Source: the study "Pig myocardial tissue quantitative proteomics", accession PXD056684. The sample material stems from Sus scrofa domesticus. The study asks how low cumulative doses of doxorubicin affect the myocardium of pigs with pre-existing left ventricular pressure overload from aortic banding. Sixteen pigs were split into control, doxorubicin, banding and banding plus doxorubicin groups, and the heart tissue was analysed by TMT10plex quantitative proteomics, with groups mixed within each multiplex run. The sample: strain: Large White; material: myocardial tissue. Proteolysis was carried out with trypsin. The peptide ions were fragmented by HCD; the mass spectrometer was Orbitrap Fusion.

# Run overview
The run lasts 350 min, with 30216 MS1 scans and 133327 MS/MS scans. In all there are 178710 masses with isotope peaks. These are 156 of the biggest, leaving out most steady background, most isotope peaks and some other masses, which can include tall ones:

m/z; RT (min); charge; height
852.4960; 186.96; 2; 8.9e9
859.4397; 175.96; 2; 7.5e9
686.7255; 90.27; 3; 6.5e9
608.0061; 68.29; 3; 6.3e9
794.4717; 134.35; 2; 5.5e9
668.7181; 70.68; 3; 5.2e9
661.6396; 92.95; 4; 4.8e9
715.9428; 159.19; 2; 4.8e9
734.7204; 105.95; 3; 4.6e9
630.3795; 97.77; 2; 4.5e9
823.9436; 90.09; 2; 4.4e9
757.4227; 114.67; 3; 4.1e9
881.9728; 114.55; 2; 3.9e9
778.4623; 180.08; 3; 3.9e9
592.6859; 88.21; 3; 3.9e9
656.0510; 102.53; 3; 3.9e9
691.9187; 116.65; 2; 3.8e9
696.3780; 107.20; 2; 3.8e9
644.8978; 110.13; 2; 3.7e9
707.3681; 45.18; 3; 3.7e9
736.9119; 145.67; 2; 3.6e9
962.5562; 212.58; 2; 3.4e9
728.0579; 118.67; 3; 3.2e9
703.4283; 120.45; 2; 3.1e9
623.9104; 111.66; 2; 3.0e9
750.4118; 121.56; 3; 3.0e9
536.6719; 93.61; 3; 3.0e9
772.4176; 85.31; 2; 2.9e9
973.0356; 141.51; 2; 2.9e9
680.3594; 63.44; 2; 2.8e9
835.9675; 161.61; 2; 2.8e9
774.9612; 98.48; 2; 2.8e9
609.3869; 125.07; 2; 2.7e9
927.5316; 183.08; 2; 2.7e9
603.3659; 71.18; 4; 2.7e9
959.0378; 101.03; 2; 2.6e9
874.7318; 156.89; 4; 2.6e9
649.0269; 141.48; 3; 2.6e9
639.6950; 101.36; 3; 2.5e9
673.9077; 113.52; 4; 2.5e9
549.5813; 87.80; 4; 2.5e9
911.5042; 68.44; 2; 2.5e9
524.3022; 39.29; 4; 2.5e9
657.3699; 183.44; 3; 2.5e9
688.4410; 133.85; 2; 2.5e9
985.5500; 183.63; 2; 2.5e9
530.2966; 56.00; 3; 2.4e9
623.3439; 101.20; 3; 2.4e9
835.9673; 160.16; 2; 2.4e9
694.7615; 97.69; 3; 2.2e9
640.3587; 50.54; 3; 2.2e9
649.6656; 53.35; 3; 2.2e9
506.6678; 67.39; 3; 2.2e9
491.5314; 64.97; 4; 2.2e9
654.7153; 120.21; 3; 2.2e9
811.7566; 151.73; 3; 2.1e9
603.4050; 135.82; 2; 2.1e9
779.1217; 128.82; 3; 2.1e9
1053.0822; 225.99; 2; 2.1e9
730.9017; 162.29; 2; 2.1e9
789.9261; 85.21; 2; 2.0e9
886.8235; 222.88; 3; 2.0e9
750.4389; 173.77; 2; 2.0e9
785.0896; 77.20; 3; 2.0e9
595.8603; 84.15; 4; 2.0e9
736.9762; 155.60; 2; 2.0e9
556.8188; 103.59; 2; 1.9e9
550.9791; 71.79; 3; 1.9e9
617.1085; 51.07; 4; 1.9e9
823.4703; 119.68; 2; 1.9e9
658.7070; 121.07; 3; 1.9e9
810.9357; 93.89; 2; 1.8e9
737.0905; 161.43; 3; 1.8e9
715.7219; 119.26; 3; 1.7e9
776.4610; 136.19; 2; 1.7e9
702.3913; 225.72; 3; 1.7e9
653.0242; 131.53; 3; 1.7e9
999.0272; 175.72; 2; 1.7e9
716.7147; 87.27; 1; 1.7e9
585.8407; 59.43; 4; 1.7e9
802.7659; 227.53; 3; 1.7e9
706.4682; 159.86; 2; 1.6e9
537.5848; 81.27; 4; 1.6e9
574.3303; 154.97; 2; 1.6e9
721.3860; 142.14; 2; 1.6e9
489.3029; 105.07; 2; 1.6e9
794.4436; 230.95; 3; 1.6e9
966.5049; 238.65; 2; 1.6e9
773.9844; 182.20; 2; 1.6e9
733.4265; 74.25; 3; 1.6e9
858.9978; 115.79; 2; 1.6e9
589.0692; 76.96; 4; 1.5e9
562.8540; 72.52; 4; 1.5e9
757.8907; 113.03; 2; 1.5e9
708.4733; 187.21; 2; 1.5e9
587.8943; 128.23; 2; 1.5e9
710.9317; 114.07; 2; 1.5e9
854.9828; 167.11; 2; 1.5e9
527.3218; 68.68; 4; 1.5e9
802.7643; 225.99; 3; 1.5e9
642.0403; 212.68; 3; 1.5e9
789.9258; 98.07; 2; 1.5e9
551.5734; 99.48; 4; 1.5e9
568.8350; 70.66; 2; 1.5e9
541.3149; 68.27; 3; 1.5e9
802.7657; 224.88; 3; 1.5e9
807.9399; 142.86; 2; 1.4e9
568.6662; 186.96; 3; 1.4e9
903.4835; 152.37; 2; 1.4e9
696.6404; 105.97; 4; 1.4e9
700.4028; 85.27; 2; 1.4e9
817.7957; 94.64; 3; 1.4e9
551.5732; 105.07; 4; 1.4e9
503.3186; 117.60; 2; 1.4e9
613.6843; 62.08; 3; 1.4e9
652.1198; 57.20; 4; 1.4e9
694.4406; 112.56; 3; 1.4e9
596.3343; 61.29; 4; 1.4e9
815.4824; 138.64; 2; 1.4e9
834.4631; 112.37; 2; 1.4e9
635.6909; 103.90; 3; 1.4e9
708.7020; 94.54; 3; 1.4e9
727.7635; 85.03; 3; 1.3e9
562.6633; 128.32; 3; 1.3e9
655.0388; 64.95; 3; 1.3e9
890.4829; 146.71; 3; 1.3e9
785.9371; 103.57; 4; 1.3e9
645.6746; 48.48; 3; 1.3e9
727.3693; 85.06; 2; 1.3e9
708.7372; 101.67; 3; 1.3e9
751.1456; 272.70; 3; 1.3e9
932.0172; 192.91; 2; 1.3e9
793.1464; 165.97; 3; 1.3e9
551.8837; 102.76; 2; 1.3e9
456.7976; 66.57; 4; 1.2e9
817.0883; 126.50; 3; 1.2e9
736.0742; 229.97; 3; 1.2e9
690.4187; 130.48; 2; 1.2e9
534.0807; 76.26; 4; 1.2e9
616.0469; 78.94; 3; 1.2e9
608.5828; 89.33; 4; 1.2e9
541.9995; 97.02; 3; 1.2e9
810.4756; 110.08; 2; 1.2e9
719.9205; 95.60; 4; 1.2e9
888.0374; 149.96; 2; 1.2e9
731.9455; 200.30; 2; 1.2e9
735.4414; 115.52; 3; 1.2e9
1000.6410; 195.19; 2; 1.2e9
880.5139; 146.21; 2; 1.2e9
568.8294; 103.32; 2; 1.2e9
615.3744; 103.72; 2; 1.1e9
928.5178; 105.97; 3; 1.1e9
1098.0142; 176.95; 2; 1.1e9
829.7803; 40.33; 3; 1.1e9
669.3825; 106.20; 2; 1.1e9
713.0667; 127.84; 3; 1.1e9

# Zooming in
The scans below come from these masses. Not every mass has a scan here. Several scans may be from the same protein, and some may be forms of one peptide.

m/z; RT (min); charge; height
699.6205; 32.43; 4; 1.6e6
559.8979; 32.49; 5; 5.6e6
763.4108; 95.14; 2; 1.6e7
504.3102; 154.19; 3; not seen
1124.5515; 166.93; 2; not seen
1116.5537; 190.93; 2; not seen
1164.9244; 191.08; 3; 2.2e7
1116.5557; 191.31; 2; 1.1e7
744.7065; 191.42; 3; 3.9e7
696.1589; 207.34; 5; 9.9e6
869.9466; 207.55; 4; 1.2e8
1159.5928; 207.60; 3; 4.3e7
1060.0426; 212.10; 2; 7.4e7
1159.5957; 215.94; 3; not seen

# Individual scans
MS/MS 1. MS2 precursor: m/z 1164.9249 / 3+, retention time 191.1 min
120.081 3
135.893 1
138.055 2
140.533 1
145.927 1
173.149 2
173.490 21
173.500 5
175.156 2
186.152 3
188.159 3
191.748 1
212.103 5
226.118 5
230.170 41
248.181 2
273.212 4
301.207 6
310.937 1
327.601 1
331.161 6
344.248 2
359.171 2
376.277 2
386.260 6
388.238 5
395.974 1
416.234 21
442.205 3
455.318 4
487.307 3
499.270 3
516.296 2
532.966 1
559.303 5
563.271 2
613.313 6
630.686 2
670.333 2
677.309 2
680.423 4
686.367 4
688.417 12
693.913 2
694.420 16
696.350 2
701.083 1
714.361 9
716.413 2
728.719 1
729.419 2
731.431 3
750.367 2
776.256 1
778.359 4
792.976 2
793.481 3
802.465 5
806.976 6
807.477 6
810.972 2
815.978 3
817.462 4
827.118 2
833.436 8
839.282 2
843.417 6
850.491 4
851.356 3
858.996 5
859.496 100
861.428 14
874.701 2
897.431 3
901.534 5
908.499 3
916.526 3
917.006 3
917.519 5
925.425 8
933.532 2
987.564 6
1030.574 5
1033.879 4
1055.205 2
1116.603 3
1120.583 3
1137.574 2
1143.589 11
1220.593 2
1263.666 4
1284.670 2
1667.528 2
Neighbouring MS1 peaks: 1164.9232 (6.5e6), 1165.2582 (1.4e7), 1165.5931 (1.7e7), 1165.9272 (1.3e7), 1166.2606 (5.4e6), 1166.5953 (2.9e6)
Marked peaks: 331.16 = y3; 688.42 = y4; 817.46 = y5; 916.53 = y6; 987.56 = y7; 1116.60 = y8; 1263.67 = y9; 810.97 = y10^2+; 859.50 = y11^2+; 917.01 = y12^2+; 1284.67 = y18^2+; 301.21 = b1; 416.23 = b2; 563.27 = b3; 677.31 = b4; 778.36 = b5; 925.43 = b6; 802.47 = y10-17^2+; 850.49 = y11-18^2+; 908.50 = y12-17^2+; 499.27 = b3-64; 613.31 = b4-64; 714.36 = b5-64; 861.43 = b6-64; 273.21 = a1; 388.24 = a2; 750.37 = a5; 897.43 = a6; 1143.59 = parent-64^3+; 212.10 = internal PN; 226.12 = internal PQ; 359.17 = internal FPN; 455.32 = internal PK(+229.16); 487.31 = internal EK(+229.16); 731.43 = internal PK(+229.16)FE; 901.53 = internal PK(+229.16)FEAV; 120.08 = F immonium; 230.17 = intact tag
Top candidate: (+229.16)-ADM(+15.99)NTFPNFTFEDPK(+229.16)FEAVEK(+229.16)PQS
Match confidence: confident, 99%
Alternatives: none found
From: ATP synthase peripheral stalk subunit F6, mitochondrial (ATP5PF, P13618)

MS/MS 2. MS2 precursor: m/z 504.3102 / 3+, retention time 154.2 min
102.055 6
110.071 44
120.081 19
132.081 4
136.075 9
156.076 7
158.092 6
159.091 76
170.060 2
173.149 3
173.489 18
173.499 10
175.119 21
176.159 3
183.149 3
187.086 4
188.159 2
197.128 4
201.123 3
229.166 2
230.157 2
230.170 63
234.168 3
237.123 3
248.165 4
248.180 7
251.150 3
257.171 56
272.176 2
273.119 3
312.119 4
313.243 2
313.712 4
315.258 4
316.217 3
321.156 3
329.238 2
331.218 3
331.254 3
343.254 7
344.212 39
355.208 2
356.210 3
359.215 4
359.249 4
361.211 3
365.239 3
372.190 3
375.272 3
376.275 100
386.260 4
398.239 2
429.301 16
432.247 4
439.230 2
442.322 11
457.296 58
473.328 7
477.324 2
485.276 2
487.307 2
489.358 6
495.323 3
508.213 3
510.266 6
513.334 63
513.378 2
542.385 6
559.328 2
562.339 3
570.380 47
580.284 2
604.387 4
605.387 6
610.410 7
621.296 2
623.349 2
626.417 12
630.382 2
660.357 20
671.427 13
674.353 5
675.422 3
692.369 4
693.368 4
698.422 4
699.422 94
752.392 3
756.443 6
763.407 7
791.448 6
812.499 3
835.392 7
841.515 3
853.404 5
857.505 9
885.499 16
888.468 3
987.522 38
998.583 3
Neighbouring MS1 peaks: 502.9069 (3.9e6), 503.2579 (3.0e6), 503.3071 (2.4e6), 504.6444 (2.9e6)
Marked peaks: 376.28 = y1; 513.33 = y2; 257.17 = y2^2+; 626.42 = y3; 313.71 = y3^2+; 812.50 = y4; 344.21 = b1; 457.30 = b2; 570.38 = b3; 699.42 = b4; 885.50 = b5; 998.58 = b6; 359.25 = y1-17; 495.32 = y2-18; 398.24 = y4-17^2+; 316.22 = a1; 429.30 = a2; 542.39 = a3; 671.43 = a4; 857.51 = a5; 251.15 = internal LH; 102.06 = E immonium; 110.07 = H immonium; 159.09 = W immonium; 230.17 = intact tag
Top candidate: (+229.16)-NLLEWLHK(+229.16)
Match confidence: confident, 99%
Alternatives: none found
From: Carboxymethylenebutenolidase homolog (A0A8D1QRX3)

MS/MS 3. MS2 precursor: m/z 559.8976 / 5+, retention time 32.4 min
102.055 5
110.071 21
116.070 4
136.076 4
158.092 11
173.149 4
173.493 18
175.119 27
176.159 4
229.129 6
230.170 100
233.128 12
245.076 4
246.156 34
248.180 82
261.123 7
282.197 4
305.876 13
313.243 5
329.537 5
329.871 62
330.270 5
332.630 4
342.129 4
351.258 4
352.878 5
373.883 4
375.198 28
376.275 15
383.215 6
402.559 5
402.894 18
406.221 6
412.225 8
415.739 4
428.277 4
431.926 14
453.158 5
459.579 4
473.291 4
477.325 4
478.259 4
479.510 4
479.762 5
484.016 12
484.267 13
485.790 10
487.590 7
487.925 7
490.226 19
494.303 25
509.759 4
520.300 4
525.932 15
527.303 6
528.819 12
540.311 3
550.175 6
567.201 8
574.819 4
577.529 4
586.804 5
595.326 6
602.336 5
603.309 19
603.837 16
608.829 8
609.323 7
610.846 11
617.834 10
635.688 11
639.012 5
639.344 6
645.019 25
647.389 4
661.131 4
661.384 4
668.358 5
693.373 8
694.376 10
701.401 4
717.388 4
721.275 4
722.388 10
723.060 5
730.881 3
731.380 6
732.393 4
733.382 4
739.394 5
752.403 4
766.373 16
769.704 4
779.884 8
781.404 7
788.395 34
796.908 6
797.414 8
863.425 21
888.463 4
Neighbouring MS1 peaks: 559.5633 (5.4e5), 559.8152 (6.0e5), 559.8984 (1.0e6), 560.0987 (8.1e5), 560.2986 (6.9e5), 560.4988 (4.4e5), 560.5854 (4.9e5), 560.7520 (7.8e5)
Marked peaks: 175.12 = y1; 246.16 = y2; 375.20 = y3; 490.23 = y4; 603.31 = y5; 766.37 = y6; 863.43 = y7; 610.85 = y8^2+; 668.36 = y9^2+; 781.40 = y11^2+; 494.30 = b4^2+; 329.87 = b4^3+; 383.22 = b5^3+; 617.83 = b6^2+; 412.23 = b6^3+; 730.88 = b8^2+; 487.59 = b8^3+; 788.40 = b9^2+; 525.93 = b9^3+; 645.02 = b10^3+; 158.09 = y1-17; 229.13 = y2-17; 602.34 = y8-17^2+; 428.28 = b3-17^2+; 485.79 = b4-17^2+; 608.83 = b6-18^2+; 609.32 = b6-17^2+; 779.88 = b9-17^2+; 233.13 = internal PY-28; 245.08 = internal ED; 261.12 = internal PY; 342.13 = internal PED; 473.29 = internal DK(+229.16); 102.06 = E immonium; 136.08 = Y immonium; 230.17 = intact tag; 487.93 = b8^3+ isotope; 731.38 = b8^2+ isotope
Top candidate: (+229.16)-K(+229.16)REDC(+57.02)SPEDK(+229.16)PYIDEAR
Match confidence: confident, 99%
Alternatives: none found
From: Carboxymethylenebutenolidase homolog (A0A8D1QRX3)

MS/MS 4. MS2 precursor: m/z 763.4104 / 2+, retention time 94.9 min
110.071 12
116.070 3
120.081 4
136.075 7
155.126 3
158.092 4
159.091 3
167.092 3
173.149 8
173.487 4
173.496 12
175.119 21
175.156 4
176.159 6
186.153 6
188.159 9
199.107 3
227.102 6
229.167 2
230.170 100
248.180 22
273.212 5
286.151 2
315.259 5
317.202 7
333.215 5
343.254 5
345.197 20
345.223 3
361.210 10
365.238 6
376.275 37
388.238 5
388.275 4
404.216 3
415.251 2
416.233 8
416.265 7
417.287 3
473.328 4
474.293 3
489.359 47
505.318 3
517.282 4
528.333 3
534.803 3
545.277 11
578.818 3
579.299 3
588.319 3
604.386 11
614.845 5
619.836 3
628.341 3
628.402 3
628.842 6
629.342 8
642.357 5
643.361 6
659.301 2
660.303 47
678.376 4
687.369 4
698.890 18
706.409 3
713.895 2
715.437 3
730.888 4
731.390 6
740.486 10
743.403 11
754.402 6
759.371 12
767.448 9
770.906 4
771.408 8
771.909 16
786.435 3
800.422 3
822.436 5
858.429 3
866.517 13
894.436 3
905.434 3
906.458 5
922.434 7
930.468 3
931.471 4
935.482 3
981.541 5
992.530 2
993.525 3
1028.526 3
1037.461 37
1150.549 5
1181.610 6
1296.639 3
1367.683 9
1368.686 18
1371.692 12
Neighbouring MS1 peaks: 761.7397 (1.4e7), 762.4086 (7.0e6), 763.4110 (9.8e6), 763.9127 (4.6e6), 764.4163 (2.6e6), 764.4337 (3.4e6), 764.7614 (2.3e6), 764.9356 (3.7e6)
Marked peaks: 376.28 = y1; 489.36 = y2; 604.39 = y3; 767.45 = y4; 866.52 = y5; 981.54 = y6; 345.20 = b1; 416.23 = b2; 545.28 = b3; 660.30 = b4; 759.37 = b5; 922.43 = b6; 1037.46 = b7; 1150.55 = b8; 317.20 = a1; 388.24 = a2; 517.28 = a3; 894.44 = a6; 754.40 = parent-18^2+; 136.08 = Y immonium; 230.17 = intact tag
Top candidate: (+229.16)-DAEDVYDLK(+229.16)
Match confidence: confident, 99%
Alternatives: none found
From: Carboxymethylenebutenolidase homolog (A0A8D1QRX3)

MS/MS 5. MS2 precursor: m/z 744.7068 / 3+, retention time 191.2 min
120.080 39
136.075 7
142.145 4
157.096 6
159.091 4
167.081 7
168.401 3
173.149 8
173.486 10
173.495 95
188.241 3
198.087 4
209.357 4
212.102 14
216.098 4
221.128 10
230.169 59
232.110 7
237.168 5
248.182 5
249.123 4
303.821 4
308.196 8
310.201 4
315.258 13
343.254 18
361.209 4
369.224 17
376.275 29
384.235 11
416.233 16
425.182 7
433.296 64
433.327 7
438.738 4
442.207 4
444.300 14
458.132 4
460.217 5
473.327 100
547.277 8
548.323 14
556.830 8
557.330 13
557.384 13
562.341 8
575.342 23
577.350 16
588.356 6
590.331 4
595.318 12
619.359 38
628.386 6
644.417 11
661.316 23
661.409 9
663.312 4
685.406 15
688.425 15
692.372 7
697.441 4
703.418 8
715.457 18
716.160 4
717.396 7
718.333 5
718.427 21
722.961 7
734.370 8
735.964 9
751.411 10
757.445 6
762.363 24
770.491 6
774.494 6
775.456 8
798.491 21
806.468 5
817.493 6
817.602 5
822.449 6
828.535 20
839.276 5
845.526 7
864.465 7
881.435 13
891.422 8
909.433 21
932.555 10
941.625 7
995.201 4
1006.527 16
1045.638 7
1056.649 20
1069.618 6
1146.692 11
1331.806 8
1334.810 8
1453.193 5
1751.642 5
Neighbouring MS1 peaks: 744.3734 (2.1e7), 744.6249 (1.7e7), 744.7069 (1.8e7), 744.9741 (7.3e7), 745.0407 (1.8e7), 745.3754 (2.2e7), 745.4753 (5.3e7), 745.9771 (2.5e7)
Marked peaks: 376.28 = y1; 473.33 = y2; 237.17 = y2^2+; 588.36 = y3; 717.40 = y4; 864.47 = y5; 416.23 = b2; 547.28 = b3; 661.32 = b4; 762.36 = b5; 909.43 = b6; 891.42 = b6-18; 734.37 = a5; 881.44 = a6; 460.22 = internal NTFP; 120.08 = F immonium; 230.17 = intact tag
Top candidate: (+229.16)-ADMNTFPNFTFEDPK(+229.16)
Match confidence: confident, 99%
Alternatives: none found
From: ATP synthase peripheral stalk subunit F6, mitochondrial (ATP5PF, P13618)
Looks chimeric with: (+229.16)-LTLSALLDGK(+229.16) (2+, m/z 744.97): 433.30 = y2; 444.30 = b2; 548.32 = y3; 557.38 = b3; 644.42 = b4; 661.41 = y4; 715.46 = b5; 774.49 = y5; 828.54 = b6; 845.53 = y6; 932.56 = y7; 941.63 = b7; 1045.64 = y8; 1056.65 = b8; 1146.69 = y9

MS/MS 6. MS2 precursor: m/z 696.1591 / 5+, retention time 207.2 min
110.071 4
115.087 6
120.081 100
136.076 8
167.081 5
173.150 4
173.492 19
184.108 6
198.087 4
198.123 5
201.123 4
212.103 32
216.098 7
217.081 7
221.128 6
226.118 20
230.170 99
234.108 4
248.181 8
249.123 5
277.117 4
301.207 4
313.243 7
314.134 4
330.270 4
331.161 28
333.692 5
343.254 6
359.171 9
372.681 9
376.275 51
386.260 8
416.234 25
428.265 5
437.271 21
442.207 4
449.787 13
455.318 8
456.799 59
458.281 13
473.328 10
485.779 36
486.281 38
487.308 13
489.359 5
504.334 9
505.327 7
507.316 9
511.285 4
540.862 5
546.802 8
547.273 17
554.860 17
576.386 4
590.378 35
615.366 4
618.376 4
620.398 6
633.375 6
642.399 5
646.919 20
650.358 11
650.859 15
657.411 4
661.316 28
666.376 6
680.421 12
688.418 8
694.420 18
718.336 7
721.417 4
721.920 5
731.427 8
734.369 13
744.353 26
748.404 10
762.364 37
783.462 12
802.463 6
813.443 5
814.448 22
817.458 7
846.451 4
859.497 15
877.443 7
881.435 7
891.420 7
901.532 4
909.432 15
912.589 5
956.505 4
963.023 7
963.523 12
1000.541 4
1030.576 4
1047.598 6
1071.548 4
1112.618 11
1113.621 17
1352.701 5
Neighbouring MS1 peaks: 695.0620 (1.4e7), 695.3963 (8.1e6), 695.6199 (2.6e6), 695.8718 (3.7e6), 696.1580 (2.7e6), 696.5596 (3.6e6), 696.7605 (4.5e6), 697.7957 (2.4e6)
Against scan 1, the neutral mass is about 15.99 Da lighter. Shared peaks include that scan's b1, b2, y3, y4, y5 and y11^2+. Shifted by that mass: scan 1's b3 to 547.27, b4 to 661.32, b5 to 762.36, b6 to 909.43.
Marked peaks: 234.11 = y2; 331.16 = y3; 688.42 = y4; 817.46 = y5; 859.50 = y11^2+; 301.21 = b1; 416.23 = b2; 547.27 = b3; 661.32 = b4; 762.36 = b5; 909.43 = b6; 216.10 = y2-18; 217.08 = y2-17; 314.13 = y3-17; 802.46 = y10-17^2+; 744.35 = b5-18; 891.42 = b6-18; 734.37 = a5; 881.44 = a6; 359.17 = internal FPN; 657.41 = internal AVEK(+229.16); 731.43 = internal PK(+229.16)FE; 901.53 = internal PK(+229.16)FEAV; 120.08 = F immonium; 230.17 = intact tag
Top candidate: (+229.16)-ADMNTFPNFTFEDPK(+229.16)FEAVEK(+229.16)PQS
Match confidence: fairly confident, 90%
Alternatives: none found
From: ATP synthase peripheral stalk subunit F6, mitochondrial (ATP5PF, P13618)

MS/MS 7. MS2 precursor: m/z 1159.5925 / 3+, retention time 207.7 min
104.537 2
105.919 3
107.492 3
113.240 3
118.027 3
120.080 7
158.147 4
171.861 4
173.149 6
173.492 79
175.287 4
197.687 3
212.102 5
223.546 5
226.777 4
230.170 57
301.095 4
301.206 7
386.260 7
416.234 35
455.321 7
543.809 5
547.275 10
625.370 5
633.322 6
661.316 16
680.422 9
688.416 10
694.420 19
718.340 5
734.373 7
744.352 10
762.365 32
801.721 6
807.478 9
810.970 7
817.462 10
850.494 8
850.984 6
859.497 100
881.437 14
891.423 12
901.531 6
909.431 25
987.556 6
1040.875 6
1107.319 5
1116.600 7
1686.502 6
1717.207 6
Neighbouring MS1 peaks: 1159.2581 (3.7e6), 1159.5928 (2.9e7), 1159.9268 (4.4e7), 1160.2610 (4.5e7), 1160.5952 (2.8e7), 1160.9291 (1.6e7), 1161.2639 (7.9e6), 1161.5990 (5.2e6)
Same neutral mass as scan 6, in a different charge state and at about the same time. Shared peaks include scan 6's b2, b3, b4, b5, b6, y4, y5 and y11^2+.
Marked peaks: 688.42 = y4; 817.46 = y5; 987.56 = y7; 1116.60 = y8; 810.97 = y10^2+; 859.50 = y11^2+; 301.21 = b1; 416.23 = b2; 547.28 = b3; 661.32 = b4; 762.37 = b5; 909.43 = b6; 850.49 = y11-18^2+; 850.98 = y11-17^2+; 744.35 = b5-18; 891.42 = b6-18; 633.32 = a4; 734.37 = a5; 881.44 = a6; 212.10 = internal PN; 455.32 = internal PK(+229.16); 901.53 = internal PK(+229.16)FEAV; 120.08 = F immonium; 230.17 = intact tag
Top candidate: (+229.16)-ADMNTFPNFTFEDPK(+229.16)FEAVEK(+229.16)PQS
Match confidence: confident, 99%
Alternatives: none found
From: ATP synthase peripheral stalk subunit F6, mitochondrial (ATP5PF, P13618)

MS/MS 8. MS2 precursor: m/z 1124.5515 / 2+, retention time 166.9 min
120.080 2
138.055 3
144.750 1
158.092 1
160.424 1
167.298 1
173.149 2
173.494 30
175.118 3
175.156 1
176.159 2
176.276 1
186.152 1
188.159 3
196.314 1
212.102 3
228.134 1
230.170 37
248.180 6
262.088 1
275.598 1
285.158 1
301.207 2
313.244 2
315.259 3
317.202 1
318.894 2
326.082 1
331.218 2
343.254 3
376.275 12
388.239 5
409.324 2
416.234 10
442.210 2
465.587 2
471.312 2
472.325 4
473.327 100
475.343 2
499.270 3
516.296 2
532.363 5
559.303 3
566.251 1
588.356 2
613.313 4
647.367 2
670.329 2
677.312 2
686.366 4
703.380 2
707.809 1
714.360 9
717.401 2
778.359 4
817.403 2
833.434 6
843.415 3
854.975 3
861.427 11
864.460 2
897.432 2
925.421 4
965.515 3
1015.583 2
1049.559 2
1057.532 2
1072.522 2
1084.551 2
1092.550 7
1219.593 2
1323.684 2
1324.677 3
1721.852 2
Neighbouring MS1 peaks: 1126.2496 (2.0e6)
Compared with scan 5, the neutral mass is about 15.99 Da heavier. The peaks in common include that scan's b2, y1, y2, y3, y4 and y5. Shifted by that mass: scan 5's b4 to 677.31, b5 to 778.36, b6 to 925.42.
Marked peaks: 376.28 = y1; 473.33 = y2; 588.36 = y3; 717.40 = y4; 864.46 = y5; 965.52 = y6; 1323.68 = y9; 843.42 = y12^2+; 301.21 = b1; 416.23 = b2; 677.31 = b4; 778.36 = b5; 925.42 = b6; 499.27 = b3-64; 613.31 = b4-64; 714.36 = b5-64; 861.43 = b6-64; 1072.52 = b8-64; 1219.59 = b9-64; 388.24 = a2; 897.43 = a6; 1092.55 = parent-64^2+; 212.10 = internal PN; 262.09 = internal M(+15.99)N; 120.08 = F immonium; 230.17 = intact tag; 1324.68 = y9 isotope
Top candidate: (+229.16)-ADM(+15.99)NTFPNFTFEDPK(+229.16)
Match confidence: confident, 99%
Alternatives: none found
From: ATP synthase peripheral stalk subunit F6, mitochondrial (ATP5PF, P13618)

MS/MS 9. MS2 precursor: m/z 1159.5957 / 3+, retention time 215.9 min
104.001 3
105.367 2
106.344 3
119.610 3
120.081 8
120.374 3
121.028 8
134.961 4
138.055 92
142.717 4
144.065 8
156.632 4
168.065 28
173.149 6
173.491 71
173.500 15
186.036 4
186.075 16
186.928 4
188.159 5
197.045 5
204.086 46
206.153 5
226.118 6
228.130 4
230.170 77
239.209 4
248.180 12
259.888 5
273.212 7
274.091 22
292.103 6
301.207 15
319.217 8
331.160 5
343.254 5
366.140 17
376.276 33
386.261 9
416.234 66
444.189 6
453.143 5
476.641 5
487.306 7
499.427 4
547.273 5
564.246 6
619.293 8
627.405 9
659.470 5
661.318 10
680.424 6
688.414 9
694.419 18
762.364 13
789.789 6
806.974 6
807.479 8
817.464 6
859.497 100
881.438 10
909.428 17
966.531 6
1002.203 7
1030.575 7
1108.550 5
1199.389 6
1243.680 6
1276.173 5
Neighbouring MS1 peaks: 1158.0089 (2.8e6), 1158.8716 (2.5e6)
Same neutral mass as scan 6, in a different charge state, but 9 min later. The peaks in common include scan 6's b3, b4, b5, b6, y3, y4, y5 and y11^2+.
Marked peaks: 331.16 = y3; 688.41 = y4; 817.46 = y5; 859.50 = y11^2+; 301.21 = b1; 416.23 = b2; 547.27 = b3; 661.32 = b4; 762.36 = b5; 909.43 = b6; 1276.17 = y18-17^2+; 273.21 = a1; 881.44 = a6; 120.08 = F immonium; 230.17 = intact tag
Top candidate: (+229.16)-ADMNTFPNFTFEDPK(+229.16)FEAVEK(+229.16)PQS
Match confidence: fairly confident, 90%
Alternatives: none found
From: ATP synthase peripheral stalk subunit F6, mitochondrial (ATP5PF, P13618)

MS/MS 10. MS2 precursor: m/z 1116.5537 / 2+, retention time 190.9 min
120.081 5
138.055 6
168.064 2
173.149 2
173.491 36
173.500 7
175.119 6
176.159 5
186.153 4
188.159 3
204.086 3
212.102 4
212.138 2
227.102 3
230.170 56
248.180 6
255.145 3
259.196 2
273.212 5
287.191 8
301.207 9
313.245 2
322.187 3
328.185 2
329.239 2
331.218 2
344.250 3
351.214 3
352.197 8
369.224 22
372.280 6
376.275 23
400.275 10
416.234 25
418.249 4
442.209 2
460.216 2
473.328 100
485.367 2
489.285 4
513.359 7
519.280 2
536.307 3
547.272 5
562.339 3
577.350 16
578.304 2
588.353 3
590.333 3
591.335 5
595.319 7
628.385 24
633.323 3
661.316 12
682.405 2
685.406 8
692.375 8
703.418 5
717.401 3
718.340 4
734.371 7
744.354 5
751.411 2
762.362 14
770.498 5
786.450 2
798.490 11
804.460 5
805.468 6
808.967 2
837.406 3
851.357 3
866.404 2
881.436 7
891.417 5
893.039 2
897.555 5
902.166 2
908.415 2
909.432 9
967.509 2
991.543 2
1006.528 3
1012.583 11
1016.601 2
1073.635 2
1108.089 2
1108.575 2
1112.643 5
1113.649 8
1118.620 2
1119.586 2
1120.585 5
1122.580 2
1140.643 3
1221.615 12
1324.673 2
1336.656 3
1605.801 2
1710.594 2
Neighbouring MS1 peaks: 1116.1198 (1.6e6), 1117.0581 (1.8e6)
The same neutral mass as scan 5, in a different charge state and at about the same time. Recurring here: scan 5's b3, b4, b5, b6, y1, y2, y3 and y4.
Marked peaks: 376.28 = y1; 473.33 = y2; 588.35 = y3; 717.40 = y4; 301.21 = b1; 416.23 = b2; 547.27 = b3; 661.32 = b4; 762.36 = b5; 909.43 = b6; 744.35 = b5-18; 891.42 = b6-18; 273.21 = a1; 519.28 = a3; 633.32 = a4; 734.37 = a5; 881.44 = a6; 460.22 = internal NTFP; 120.08 = F immonium; 230.17 = intact tag
Top candidate: (+229.16)-ADMNTFPNFTFEDPK(+229.16)
Match confidence: confident, 99%
Alternatives: none found
From: ATP synthase peripheral stalk subunit F6, mitochondrial (ATP5PF, P13618)
Looks chimeric with: (+229.16)-TSATLTWEPPLLDGGSK(+229.16) (2+, m/z 1116.12): 418.25 = b2; 489.29 = b3; 577.35 = y4; 590.33 = b4; 692.38 = y5; 703.42 = b5; 804.46 = b6; 1112.64 = y9; 1119.59 = b8

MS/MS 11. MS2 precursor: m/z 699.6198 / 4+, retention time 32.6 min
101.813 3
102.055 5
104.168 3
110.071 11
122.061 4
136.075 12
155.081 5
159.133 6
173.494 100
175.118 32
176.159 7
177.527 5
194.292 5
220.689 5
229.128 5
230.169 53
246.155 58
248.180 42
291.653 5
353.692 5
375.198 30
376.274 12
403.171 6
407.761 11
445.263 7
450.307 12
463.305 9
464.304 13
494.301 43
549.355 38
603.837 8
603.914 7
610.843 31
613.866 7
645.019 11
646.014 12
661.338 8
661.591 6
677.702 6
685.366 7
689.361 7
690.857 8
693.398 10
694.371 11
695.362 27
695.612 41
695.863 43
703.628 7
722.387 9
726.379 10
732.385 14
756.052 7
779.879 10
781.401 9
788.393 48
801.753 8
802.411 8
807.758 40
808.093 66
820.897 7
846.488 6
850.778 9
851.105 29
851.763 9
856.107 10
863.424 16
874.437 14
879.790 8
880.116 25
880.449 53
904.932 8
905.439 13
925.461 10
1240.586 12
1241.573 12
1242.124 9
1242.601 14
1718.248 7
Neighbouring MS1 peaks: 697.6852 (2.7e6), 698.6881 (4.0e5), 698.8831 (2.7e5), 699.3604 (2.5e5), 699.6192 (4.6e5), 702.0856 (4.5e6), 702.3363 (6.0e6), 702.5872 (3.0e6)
The same neutral mass as scan 3, at another charge and at about the same time. Recurring here: scan 3's b9^2+, b10^3+, y1, y2, y3, y7, y8^2+ and y11^2+.
Marked peaks: 175.12 = y1; 246.16 = y2; 375.20 = y3; 863.42 = y7; 610.84 = y8^2+; 781.40 = y11^2+; 904.93 = y13^2+; 494.30 = b4^2+; 788.39 = b9^2+; 645.02 = b10^3+; 807.76 = b14^3+; 850.78 = b15^3+; 229.13 = y2-17; 779.88 = b9-17^2+; 695.36 = parent-17^4+; 102.06 = E immonium; 136.08 = Y immonium; 230.17 = intact tag; 695.61 = parent-17^4+ isotope; 695.86 = parent-17^4+ 2nd isotope; 808.09 = b14^3+ isotope; 905.44 = y13^2+ isotope
Top candidate: (+229.16)-K(+229.16)REDC(+57.02)SPEDK(+229.16)PYIDEAR
Match confidence: fairly confident, 90%
Alternatives: none found
From: Carboxymethylenebutenolidase homolog (A0A8D1QRX3)

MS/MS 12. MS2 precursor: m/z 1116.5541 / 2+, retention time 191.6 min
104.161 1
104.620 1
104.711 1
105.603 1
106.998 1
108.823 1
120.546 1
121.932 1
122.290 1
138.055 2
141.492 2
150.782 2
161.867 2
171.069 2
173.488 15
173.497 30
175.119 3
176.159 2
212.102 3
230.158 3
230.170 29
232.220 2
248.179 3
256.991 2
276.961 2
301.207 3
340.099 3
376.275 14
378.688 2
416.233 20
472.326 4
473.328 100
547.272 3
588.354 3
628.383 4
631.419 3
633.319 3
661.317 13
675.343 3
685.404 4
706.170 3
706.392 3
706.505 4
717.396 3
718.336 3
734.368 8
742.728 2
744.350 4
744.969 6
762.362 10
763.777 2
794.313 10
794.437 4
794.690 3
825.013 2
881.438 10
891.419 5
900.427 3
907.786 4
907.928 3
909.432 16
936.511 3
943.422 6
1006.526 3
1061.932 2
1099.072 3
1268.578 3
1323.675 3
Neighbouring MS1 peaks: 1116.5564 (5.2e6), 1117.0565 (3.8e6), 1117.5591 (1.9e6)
Same precursor as scan 10. Shared peaks include scan 10's b3, b4, b5, b6, y1, y2, y3 and y4.
Marked peaks: 376.28 = y1; 473.33 = y2; 588.35 = y3; 717.40 = y4; 1323.68 = y9; 301.21 = b1; 416.23 = b2; 547.27 = b3; 661.32 = b4; 762.36 = b5; 909.43 = b6; 900.43 = y13-17^2+; 744.35 = b5-18; 891.42 = b6-18; 633.32 = a4; 734.37 = a5; 881.44 = a6; 212.10 = internal PN; 230.17 = intact tag
Top candidate: (+229.16)-ADMNTFPNFTFEDPK(+229.16)
Match confidence: confident, 99%
Alternatives: none found
From: ATP synthase peripheral stalk subunit F6, mitochondrial (ATP5PF, P13618)

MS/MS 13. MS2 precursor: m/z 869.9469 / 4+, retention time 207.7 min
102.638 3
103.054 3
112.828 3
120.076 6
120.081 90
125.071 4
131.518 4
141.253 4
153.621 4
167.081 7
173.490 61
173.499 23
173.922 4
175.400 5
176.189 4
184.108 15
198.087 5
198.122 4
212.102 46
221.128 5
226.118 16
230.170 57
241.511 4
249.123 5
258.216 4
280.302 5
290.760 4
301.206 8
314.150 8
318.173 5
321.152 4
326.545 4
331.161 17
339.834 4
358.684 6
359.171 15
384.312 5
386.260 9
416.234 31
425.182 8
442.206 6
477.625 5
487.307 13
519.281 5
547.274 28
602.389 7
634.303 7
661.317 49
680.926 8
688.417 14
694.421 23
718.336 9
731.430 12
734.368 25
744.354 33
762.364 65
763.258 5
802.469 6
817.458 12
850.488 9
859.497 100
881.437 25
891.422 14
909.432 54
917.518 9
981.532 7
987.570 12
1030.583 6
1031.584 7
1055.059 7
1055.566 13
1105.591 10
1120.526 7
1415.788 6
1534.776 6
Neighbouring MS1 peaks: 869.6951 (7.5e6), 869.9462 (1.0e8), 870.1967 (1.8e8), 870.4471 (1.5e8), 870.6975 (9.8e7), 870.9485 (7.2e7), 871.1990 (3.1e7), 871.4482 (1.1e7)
Same neutral mass as scan 6, at another charge and at about the same time. Recurring here: that scan's b3, b4, b5, b6, y3, y4, y5 and y11^2+.
Marked peaks: 331.16 = y3; 688.42 = y4; 817.46 = y5; 987.57 = y7; 859.50 = y11^2+; 981.53 = y13^2+; 1055.06 = y14^2+; 1105.59 = y15^2+; 301.21 = b1; 416.23 = b2; 547.27 = b3; 661.32 = b4; 762.36 = b5; 909.43 = b6; 1120.53 = b8; 850.49 = y11-18^2+; 744.35 = b5-18; 891.42 = b6-18; 519.28 = a3; 734.37 = a5; 881.44 = a6; 184.11 = internal PN-28; 198.12 = internal PQ-28; 212.10 = internal PN; 221.13 = internal TF-28; 226.12 = internal PQ; 249.12 = internal TF; 359.17 = internal FPN; 487.31 = internal EK(+229.16); 602.39 = internal PK(+229.16)F; 731.43 = internal PK(+229.16)FE; 802.47 = internal PK(+229.16)FEA; 120.08 = F immonium; 230.17 = intact tag; 1055.57 = y14^2+ isotope
Top candidate: (+229.16)-ADMNTFPNFTFEDPK(+229.16)FEAVEK(+229.16)PQS
Match confidence: confident, 99%
Alternatives: none found
From: ATP synthase peripheral stalk subunit F6, mitochondrial (ATP5PF, P13618)

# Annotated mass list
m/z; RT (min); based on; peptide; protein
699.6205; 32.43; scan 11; (+229.16)-K(+229.16)REDC(+57.02)SPEDK(+229.16)PYIDEAR; Carboxymethylenebutenolidase homolog (A0A8D1QRX3)
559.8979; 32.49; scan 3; (+229.16)-K(+229.16)REDC(+57.02)SPEDK(+229.16)PYIDEAR; Carboxymethylenebutenolidase homolog (A0A8D1QRX3)
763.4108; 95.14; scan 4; (+229.16)-DAEDVYDLK(+229.16); Carboxymethylenebutenolidase homolog (A0A8D1QRX3)
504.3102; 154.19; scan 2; (+229.16)-NLLEWLHK(+229.16); Carboxymethylenebutenolidase homolog (A0A8D1QRX3)
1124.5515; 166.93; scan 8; (+229.16)-ADM(+15.99)NTFPNFTFEDPK(+229.16); ATP5PF
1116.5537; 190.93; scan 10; (+229.16)-ADMNTFPNFTFEDPK(+229.16); ATP5PF
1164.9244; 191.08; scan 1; (+229.16)-ADM(+15.99)NTFPNFTFEDPK(+229.16)FEAVEK(+229.16)PQS; ATP5PF
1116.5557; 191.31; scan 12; (+229.16)-ADMNTFPNFTFEDPK(+229.16); ATP5PF
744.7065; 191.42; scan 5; (+229.16)-ADMNTFPNFTFEDPK(+229.16); ATP5PF
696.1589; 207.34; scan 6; (+229.16)-ADMNTFPNFTFEDPK(+229.16)FEAVEK(+229.16)PQS; ATP5PF
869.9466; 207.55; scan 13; (+229.16)-ADMNTFPNFTFEDPK(+229.16)FEAVEK(+229.16)PQS; ATP5PF
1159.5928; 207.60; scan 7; (+229.16)-ADMNTFPNFTFEDPK(+229.16)FEAVEK(+229.16)PQS; ATP5PF
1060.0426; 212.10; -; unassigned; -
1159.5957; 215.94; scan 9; (+229.16)-ADMNTFPNFTFEDPK(+229.16)FEAVEK(+229.16)PQS; ATP5PF

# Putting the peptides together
- Scans 1, 5, 6, 7, 8, 9, 10, 12 and 13: 2 peptides of ATP synthase peripheral stalk subunit F6, mitochondrial (ATP5PF, P13618). These scans cover residues 53-76 of its 76 residues.
- Scans 2, 3, 4 and 11: 3 peptides of Carboxymethylenebutenolidase homolog (A0A8D1QRX3). These scans cover residues 161-169, 219-235 and 237-244 of its 246 residues.